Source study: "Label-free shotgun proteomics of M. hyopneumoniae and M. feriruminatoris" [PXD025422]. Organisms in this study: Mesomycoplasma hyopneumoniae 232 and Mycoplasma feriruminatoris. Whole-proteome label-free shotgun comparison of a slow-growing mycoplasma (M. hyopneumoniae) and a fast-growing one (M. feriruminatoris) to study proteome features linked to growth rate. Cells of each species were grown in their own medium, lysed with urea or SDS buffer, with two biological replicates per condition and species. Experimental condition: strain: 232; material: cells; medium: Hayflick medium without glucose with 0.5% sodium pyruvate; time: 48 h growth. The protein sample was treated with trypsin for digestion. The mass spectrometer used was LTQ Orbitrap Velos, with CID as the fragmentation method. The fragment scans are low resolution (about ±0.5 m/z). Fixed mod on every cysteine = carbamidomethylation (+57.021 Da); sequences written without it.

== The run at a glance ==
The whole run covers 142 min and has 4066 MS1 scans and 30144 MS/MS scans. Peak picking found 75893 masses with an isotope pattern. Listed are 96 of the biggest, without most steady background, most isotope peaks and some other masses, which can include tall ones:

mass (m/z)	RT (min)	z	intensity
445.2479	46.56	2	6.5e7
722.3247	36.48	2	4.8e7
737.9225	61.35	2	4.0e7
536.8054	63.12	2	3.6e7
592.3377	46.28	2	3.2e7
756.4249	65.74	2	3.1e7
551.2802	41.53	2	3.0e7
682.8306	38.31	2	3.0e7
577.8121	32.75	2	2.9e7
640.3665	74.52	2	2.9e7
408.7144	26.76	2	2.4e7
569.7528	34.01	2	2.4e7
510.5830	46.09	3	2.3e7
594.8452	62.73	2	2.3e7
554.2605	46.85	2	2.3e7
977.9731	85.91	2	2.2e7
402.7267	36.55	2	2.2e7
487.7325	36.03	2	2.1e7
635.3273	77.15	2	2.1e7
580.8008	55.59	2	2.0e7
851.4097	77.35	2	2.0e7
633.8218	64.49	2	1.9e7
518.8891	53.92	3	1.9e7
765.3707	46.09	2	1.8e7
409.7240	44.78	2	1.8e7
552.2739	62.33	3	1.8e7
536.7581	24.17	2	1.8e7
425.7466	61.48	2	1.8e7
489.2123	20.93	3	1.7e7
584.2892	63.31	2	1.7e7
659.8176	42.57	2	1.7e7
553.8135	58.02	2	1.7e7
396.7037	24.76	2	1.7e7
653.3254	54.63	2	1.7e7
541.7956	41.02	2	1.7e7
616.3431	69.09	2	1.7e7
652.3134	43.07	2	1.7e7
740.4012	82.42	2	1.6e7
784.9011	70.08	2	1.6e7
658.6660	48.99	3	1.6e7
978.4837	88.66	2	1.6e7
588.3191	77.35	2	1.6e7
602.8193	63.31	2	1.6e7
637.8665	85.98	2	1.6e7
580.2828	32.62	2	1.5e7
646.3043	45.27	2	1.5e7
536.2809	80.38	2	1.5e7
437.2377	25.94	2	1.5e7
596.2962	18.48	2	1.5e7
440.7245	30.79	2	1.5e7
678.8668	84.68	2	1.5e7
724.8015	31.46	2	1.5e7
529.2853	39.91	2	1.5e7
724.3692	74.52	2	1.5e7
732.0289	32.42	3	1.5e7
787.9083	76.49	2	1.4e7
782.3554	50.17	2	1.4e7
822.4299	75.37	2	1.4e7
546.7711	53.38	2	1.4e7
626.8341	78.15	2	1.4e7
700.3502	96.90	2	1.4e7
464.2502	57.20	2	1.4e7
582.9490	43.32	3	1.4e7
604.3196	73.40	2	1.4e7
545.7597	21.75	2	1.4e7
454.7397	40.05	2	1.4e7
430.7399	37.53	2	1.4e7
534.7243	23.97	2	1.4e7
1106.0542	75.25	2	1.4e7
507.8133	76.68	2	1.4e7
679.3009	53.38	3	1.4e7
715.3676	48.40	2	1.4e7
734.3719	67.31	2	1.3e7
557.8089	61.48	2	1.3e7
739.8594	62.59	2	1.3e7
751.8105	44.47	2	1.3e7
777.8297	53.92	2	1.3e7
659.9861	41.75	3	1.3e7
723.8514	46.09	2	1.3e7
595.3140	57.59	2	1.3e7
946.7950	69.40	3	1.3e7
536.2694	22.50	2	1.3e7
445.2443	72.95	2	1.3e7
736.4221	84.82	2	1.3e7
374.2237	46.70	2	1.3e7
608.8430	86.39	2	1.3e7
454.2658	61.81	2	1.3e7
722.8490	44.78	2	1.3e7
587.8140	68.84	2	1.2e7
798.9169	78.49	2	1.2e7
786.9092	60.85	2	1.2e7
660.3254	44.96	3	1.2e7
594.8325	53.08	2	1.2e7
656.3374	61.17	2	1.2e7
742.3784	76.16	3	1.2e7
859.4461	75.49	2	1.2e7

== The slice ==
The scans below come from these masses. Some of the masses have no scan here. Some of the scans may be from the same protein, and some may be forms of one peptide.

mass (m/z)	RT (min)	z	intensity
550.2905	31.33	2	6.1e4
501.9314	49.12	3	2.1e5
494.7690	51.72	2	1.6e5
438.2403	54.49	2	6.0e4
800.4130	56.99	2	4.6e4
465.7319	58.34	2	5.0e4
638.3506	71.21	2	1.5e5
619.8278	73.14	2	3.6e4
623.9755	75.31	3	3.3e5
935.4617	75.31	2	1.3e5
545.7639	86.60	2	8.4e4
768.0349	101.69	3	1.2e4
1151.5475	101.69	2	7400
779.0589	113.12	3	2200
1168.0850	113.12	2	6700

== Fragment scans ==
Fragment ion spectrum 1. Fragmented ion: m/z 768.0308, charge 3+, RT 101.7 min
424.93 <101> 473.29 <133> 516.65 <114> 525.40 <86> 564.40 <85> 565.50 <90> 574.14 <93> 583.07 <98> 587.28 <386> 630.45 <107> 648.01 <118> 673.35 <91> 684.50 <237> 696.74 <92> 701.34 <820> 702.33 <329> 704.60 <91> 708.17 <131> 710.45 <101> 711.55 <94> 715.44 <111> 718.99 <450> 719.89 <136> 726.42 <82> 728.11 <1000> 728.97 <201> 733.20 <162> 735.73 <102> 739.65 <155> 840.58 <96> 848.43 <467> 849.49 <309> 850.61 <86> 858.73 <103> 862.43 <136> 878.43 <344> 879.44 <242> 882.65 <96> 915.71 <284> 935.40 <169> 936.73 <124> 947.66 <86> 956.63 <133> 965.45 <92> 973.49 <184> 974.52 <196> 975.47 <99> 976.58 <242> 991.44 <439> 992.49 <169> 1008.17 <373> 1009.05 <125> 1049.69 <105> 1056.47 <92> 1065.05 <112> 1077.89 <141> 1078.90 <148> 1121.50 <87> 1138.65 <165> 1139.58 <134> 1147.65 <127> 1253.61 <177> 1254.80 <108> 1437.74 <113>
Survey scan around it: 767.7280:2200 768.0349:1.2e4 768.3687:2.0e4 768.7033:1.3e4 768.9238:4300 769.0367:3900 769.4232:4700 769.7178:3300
Explained peaks: 473.29 = y4; 587.28 = y5; 701.34 = y6; 848.43 = y7; 424.93 = y7^2; 935.40 = y8; 525.40 = y9^2; 583.07 = y10^2; 878.43 = b7; 991.44 = b8; 1138.65 = b9; 1253.61 = b10; 684.50 = b11^2; 728.11 = b12^2; 915.71 = b15^2; 1008.17 = b17^2; 973.49 = b8-18; 718.99 = b12-18^2; 702.33 = y6 iso1; 849.49 = y7 iso1; 879.44 = b7 iso1; 992.49 = b8 iso1; 1139.58 = b9 iso1; 1254.80 = b10 iso1
Peptide: YPLFENNLFDNSFNNNALR 99%

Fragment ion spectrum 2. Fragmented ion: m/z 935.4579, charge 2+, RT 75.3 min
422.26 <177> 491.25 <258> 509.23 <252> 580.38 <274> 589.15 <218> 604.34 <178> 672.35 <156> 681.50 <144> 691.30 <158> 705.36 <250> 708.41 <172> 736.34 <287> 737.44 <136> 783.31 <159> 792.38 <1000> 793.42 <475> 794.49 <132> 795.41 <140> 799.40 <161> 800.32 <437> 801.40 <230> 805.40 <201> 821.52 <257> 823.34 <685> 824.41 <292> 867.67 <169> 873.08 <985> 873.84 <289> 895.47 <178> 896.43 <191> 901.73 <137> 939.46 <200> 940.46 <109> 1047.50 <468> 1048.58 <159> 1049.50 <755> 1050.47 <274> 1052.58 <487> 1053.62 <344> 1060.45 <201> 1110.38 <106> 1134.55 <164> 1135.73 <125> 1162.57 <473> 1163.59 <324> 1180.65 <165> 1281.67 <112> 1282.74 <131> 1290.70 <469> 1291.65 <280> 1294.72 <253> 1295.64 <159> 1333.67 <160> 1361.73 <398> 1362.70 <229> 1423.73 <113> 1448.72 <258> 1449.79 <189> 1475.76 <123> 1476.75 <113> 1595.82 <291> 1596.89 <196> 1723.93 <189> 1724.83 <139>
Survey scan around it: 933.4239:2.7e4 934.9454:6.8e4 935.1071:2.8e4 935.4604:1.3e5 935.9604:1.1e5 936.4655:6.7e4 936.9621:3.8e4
Explained peaks: 491.25 = y4; 604.34 = y5; 705.36 = y6; 792.38 = y7; 939.46 = y8; 1052.58 = y9; 1180.65 = y10; 1294.72 = y11; 1423.73 = y12; 672.35 = b6-17; 799.40 = b7-18; 800.32 = b7-17; 1060.45 = b9-17; 1361.73 = b12-17; 1475.76 = b13-18; 793.42 = y7 iso1; 801.40 = b7-17 iso1; 940.46 = y8 iso1; 1053.62 = y9 iso1; 1295.64 = y11 iso1; 1362.70 = b12-17 iso1; 1476.75 = b13-18 iso1
Peptide: QSTEENQIFSTLDQTK with an M+1 precursor 90%

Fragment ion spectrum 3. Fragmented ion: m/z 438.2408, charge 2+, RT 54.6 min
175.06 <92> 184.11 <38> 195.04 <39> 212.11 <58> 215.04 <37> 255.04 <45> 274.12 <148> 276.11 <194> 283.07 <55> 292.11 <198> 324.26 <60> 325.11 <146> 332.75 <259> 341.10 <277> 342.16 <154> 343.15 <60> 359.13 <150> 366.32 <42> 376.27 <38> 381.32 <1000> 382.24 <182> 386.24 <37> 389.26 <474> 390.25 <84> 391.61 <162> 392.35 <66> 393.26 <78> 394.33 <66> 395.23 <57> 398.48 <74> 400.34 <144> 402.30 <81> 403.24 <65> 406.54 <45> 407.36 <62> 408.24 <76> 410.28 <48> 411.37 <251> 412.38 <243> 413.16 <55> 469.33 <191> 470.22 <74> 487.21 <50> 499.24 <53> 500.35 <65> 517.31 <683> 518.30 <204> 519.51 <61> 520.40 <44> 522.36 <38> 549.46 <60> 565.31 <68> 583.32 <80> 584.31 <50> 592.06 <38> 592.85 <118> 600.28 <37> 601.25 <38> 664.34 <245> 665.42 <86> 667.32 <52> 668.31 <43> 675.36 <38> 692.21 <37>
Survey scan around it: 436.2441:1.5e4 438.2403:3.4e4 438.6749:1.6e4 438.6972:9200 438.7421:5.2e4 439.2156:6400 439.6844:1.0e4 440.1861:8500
Explained peaks: 175.06 = y1; 276.11 = y2; 389.26 = y3; 517.31 = y4; 664.34 = y5; 332.75 = y5^2; 381.32 = y6^2; 212.11 = b2; 359.13 = b3; 487.21 = b4; 600.28 = b5; 499.24 = y4-18; 195.04 = b2-17; 341.10 = b3-18; 583.32 = b5-17; 184.11 = a2; 390.25 = y3 iso1; 518.30 = y4 iso1; 665.42 = y5 iso1
Peptide: NPFQLTR 95%

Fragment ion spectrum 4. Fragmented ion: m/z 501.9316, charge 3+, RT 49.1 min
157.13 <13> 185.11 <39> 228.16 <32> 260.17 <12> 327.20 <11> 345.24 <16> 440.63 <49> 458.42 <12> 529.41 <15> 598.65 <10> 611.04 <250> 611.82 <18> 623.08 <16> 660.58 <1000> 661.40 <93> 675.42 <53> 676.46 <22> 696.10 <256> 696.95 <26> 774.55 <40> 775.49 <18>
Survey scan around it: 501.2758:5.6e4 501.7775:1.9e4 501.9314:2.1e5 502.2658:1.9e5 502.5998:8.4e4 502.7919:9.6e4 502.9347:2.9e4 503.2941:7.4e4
Explained peaks: -
Peptide: no reliable match

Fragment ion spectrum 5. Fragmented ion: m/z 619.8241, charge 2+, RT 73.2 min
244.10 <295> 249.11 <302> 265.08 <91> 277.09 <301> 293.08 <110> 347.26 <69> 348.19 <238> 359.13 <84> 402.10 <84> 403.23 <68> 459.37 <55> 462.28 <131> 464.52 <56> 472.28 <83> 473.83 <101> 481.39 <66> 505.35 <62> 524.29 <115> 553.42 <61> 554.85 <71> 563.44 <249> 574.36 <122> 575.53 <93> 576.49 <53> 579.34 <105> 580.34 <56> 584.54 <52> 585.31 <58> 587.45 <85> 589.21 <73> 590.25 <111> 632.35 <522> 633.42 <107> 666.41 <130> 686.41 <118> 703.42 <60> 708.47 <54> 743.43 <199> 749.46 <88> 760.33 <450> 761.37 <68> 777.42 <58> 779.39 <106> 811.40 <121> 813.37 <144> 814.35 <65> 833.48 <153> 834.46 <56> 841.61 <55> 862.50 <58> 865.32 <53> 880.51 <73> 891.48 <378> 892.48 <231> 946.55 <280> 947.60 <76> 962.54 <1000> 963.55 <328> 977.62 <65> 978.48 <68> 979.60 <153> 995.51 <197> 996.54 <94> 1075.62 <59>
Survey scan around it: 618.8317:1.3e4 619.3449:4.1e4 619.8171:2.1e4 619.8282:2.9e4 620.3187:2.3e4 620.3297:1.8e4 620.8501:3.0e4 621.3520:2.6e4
Explained peaks: 347.26 = y3; 462.28 = y4; 632.35 = y6; 760.33 = y7; 891.48 = y8; 962.54 = y9; 563.44 = y10^2; 277.09 = b2; 348.19 = b3; 777.42 = b7; 892.48 = b8; 743.43 = y7-17; 589.21 = b5-18; 590.25 = b5-17; 1075.62 = b10-17; 249.11 = a2; 579.34 = a5; 633.42 = y6 iso1; 761.37 = y7 iso1; 963.55 = y9 iso1
Peptide: LYAMQGLDLSK 99%

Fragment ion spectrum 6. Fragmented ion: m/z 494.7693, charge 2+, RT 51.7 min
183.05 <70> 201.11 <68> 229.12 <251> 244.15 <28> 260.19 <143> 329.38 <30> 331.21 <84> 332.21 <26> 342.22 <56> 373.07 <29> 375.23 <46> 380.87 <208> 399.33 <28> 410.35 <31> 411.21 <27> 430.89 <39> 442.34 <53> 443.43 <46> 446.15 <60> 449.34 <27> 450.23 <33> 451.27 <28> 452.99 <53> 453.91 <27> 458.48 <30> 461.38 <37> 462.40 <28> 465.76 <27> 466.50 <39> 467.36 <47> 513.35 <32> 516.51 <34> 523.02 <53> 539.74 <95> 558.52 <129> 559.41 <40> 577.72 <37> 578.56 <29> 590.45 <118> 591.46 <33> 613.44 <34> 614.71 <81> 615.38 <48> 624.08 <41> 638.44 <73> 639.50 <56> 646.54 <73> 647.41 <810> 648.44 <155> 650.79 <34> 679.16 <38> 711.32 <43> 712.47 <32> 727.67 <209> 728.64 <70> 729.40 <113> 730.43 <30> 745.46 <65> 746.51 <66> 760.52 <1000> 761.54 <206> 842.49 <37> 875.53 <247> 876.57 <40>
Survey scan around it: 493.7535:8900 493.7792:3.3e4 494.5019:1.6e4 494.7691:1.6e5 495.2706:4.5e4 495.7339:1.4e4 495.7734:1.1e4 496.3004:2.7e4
Explained peaks: 260.19 = y2; 375.23 = y3; 590.45 = y5; 647.41 = y6; 760.52 = y7; 380.87 = y7^2; 875.53 = y8; 229.12 = b2; 342.22 = b3; 399.33 = b4; 513.35 = b5; 729.40 = b7; 842.49 = b8; 711.32 = b7-18; 201.11 = a2; 591.46 = y5 iso1; 648.44 = y6 iso1; 730.43 = b7 iso1; 761.54 = y7 iso1; 876.57 = y8 iso1
Peptide: IDIGNTDIK 99%

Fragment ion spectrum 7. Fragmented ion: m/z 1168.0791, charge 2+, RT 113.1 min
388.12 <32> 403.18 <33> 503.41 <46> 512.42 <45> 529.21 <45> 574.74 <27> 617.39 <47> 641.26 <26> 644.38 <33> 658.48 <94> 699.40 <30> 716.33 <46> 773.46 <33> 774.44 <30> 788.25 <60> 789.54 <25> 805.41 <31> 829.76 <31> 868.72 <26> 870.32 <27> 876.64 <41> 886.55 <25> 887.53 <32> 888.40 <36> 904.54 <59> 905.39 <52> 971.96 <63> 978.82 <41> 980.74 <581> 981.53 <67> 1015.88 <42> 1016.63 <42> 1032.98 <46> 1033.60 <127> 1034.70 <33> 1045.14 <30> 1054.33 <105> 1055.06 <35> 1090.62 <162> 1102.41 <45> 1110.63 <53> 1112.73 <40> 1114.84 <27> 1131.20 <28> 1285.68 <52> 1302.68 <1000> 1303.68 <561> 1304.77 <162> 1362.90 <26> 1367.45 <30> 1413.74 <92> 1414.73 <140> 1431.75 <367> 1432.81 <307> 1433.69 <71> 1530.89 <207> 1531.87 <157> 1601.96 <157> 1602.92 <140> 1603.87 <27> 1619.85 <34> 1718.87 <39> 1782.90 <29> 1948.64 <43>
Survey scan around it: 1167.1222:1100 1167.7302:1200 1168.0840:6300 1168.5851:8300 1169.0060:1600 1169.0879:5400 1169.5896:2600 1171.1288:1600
Explained peaks: 503.41 = y4; 617.39 = y5; 1090.62 = y9; 1302.68 = y11; 1431.75 = y12; 1530.89 = y13; 1601.96 = y14; 980.74 = y17^2; 1054.33 = y18^2; 1110.63 = y19^2; 805.41 = b7; 904.54 = b8; 1033.60 = b9; 1619.85 = b14; 1718.87 = b15; 699.40 = y6-17; 1285.68 = y11-17; 1413.74 = y12-18; 1414.73 = y12-17; 1045.14 = y18-18^2; 886.55 = b8-18; 887.53 = b8-17; 1016.63 = b9-17; 1112.73 = b10-18; 876.64 = a8; 1034.70 = b9 iso1; 1303.68 = y11 iso1; 1432.81 = y12 iso1; 1531.87 = y13 iso1; 1602.92 = y14 iso1
Peptide: DLFPNFAVEPDNFIVNDLQK 99%

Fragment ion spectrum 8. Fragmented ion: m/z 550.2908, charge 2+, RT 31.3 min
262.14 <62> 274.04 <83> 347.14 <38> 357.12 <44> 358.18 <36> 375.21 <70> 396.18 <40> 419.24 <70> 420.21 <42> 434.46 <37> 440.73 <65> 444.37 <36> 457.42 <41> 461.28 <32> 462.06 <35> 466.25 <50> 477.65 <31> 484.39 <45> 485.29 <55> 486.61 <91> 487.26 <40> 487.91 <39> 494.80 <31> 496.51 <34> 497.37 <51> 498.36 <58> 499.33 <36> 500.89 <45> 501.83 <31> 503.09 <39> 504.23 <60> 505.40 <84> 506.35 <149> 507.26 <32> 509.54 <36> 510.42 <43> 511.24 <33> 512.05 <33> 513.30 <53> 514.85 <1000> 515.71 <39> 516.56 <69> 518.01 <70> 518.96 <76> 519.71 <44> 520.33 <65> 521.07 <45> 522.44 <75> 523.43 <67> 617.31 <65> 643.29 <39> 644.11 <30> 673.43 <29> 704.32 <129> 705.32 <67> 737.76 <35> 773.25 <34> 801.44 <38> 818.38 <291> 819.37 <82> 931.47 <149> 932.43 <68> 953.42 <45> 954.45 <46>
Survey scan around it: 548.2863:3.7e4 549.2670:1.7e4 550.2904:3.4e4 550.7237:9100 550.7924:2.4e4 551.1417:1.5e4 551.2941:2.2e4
Explained peaks: 262.14 = y2; 375.21 = y3; 617.31 = y5; 704.32 = y6; 818.38 = y7; 931.47 = y8; 514.85 = y9^2; 396.18 = b4; 953.42 = b9; 485.29 = y4-18; 705.32 = y6 iso1; 819.37 = y7 iso1; 932.43 = y8 iso1
Peptide: APLNSNQIDK 99%

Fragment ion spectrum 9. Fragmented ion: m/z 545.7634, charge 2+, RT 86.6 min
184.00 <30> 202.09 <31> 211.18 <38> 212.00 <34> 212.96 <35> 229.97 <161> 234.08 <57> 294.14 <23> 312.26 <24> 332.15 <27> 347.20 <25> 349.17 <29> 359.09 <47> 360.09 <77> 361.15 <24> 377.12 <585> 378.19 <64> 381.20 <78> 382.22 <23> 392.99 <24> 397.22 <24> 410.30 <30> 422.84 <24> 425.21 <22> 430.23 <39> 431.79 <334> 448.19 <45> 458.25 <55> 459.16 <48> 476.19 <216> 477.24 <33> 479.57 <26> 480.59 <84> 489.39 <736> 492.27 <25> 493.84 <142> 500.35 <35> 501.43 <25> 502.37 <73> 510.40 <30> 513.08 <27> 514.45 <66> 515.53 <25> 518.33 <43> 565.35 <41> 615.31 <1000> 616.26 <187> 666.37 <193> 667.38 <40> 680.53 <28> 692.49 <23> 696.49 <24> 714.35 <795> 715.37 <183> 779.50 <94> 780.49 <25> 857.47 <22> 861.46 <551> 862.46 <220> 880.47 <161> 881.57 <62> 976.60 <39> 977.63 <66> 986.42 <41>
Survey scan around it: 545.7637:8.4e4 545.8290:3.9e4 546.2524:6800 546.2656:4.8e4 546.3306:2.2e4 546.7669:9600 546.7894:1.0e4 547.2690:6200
Explained peaks: 234.08 = y2; 381.20 = y3; 615.31 = y5; 714.35 = y6; 861.46 = y7; 229.97 = b2; 377.12 = b3; 476.19 = b4; 857.47 = b7; 212.96 = b2-17; 359.09 = b3-18; 360.09 = b3-17; 458.25 = b4-18; 202.09 = a2; 349.17 = a3; 448.19 = a4; 361.15 = b3-17 iso1; 378.19 = b3 iso1; 382.22 = y3 iso1; 477.24 = b4 iso1; 616.26 = y5 iso1; 715.37 = y6 iso1; 862.46 = y7 iso1
Peptide: NDFVSFFSK 99%

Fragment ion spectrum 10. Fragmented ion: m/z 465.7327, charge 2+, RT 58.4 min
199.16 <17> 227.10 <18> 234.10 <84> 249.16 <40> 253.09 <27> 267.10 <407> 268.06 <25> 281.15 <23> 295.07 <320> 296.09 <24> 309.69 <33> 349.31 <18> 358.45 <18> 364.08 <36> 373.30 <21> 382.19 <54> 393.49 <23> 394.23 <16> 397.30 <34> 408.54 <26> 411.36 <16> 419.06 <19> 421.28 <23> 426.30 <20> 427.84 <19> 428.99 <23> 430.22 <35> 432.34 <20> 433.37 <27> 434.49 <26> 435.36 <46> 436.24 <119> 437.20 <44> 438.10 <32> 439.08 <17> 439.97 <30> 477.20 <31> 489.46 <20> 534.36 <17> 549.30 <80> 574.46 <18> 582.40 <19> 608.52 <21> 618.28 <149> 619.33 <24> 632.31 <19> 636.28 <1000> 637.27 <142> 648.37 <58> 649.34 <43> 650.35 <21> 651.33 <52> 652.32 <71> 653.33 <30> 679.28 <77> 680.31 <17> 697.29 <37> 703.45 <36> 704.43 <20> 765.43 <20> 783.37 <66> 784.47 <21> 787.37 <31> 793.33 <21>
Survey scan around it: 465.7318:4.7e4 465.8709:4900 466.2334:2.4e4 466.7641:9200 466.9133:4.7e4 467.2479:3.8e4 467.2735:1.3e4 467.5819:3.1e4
Explained peaks: 234.10 = y2; 436.24 = y4; 549.30 = y5; 636.28 = y6; 783.37 = y7; 295.07 = b2; 382.19 = b3; 697.29 = b6; 618.28 = y6-18; 765.43 = y7-18; 364.08 = b3-18; 477.20 = b4-18; 679.28 = b6-18; 267.10 = a2; 437.20 = y4 iso1; 637.27 = y6 iso1; 680.31 = b6-18 iso1
Peptide: FFSISDSK 99%

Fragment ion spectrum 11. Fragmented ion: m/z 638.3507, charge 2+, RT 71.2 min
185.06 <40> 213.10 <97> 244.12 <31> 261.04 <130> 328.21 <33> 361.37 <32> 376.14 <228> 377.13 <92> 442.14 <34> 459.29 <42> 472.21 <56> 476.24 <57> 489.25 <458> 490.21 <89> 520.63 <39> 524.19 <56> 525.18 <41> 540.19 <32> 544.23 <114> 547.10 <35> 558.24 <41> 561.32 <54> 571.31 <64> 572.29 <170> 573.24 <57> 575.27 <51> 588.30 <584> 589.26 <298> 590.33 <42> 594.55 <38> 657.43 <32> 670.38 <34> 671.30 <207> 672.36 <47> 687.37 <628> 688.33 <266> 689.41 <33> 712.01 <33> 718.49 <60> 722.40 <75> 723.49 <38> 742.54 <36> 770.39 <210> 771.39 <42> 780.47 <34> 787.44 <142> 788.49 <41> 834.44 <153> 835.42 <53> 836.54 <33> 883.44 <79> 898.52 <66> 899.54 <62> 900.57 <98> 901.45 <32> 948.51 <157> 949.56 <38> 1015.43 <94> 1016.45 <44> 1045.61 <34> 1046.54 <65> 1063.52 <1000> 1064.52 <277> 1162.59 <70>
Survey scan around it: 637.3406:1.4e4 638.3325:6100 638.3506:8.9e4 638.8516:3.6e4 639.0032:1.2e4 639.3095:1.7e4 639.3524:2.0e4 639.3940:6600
Explained peaks: 261.04 = y2; 376.14 = y3; 489.25 = y4; 588.30 = y5; 687.37 = y6; 834.44 = y7; 948.51 = y8; 1063.52 = y9; 1162.59 = y10; 213.10 = b2; 328.21 = b3; 442.14 = b4; 787.44 = b7; 900.57 = b8; 1015.43 = b9; 244.12 = y2-17; 472.21 = y4-17; 1046.54 = y9-17; 572.29 = b5-17; 671.30 = b6-17; 770.39 = b7-17; 883.44 = b8-17; 185.06 = a2; 490.21 = y4 iso1; 573.24 = b5-17 iso1; 672.36 = b6-17 iso1; 771.39 = b7-17 iso1; 788.49 = b7 iso1; 835.42 = y7 iso1; 901.45 = b8 iso1; 949.56 = y8 iso1; 1016.45 = b9 iso1; 1064.52 = y9 iso1
Peptide: IVDNFVVLDNK 99%

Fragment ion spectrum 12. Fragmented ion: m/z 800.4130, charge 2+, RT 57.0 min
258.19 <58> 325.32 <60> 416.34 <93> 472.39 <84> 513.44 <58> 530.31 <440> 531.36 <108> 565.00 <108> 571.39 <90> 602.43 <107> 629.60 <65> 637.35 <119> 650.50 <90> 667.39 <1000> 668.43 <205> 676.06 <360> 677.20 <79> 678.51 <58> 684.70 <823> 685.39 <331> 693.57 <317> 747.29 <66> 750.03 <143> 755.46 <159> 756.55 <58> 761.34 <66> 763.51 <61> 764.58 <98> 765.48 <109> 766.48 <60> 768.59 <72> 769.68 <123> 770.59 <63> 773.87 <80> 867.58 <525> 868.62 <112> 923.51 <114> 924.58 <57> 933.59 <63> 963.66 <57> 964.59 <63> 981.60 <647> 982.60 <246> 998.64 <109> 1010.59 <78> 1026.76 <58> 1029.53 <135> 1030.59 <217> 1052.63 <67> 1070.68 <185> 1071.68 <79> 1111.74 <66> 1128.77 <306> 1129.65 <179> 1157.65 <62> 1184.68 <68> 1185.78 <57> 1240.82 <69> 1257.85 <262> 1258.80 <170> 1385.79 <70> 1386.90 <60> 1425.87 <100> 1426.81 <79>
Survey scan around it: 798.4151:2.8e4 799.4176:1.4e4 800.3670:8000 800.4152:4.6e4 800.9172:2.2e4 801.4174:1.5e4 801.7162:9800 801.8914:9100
Explained peaks: 416.34 = y3; 530.31 = y4; 667.39 = y5; 867.58 = y7; 981.60 = y8; 1128.77 = y9; 565.00 = y9^2; 1257.85 = y10; 629.60 = y10^2; 1385.79 = y11; 693.57 = y11^2; 750.03 = y12^2; 472.39 = b4; 933.59 = b8; 1070.68 = b9; 1184.68 = b10; 1425.87 = b12; 513.44 = y4-17; 650.50 = y5-17; 763.51 = y6-17; 963.66 = y8-18; 964.59 = y8-17; 1111.74 = y9-17; 1240.82 = y10-17; 684.70 = y11-18^2; 325.32 = b3-18; 602.43 = b5-17; 1052.63 = b9-18; 531.36 = y4 iso1; 668.43 = y5 iso1; 868.62 = y7 iso1; 982.60 = y8 iso1; 1071.68 = b9 iso1; 1129.65 = y9 iso1; 1185.78 = b10 iso1; 1258.80 = y10 iso1; 1386.90 = y11 iso1; 1426.81 = b12 iso1
Peptide: TLQEFNSLHNQIR 99%

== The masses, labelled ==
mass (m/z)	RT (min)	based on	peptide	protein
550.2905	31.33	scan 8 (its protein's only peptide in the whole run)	APLNSNQIDK	mhp361 (rests on one peptide)
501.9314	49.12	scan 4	unknown	-
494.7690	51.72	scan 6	IDIGNTDIK	mhp350
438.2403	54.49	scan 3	NPFQLTR	mhp350
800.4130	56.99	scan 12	TLQEFNSLHNQIR	mhp350
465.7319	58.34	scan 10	FFSISDSK	mhp350
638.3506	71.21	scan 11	IVDNFVVLDNK	mhp350
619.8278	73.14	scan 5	LYAMQGLDLSK	mhp350
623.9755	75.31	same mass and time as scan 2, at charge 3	QSTEENQIFSTLDQTK with an M+1 precursor	mhp350
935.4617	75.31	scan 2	QSTEENQIFSTLDQTK with an M+1 precursor	mhp350
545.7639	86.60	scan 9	NDFVSFFSK	mhp350
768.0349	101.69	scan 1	YPLFENNLFDNSFNNNALR	mhp350
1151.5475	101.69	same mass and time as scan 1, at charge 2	YPLFENNLFDNSFNNNALR	mhp350
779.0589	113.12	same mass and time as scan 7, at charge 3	DLFPNFAVEPDNFIVNDLQK	mhp350
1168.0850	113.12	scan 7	DLFPNFAVEPDNFIVNDLQK	mhp350

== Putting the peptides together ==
- Scans 1, 2, 3, 5, 6, 7, 9, 10, 11 and 12: 10 peptides of Uncharacterized protein (mhp350, Q600V4, Mesomycoplasma hyopneumoniae). These scans cover residues 56-63, 97-115, 148-167, 332-365, 436-455, 459-467 and 476-488 of its 490 residues.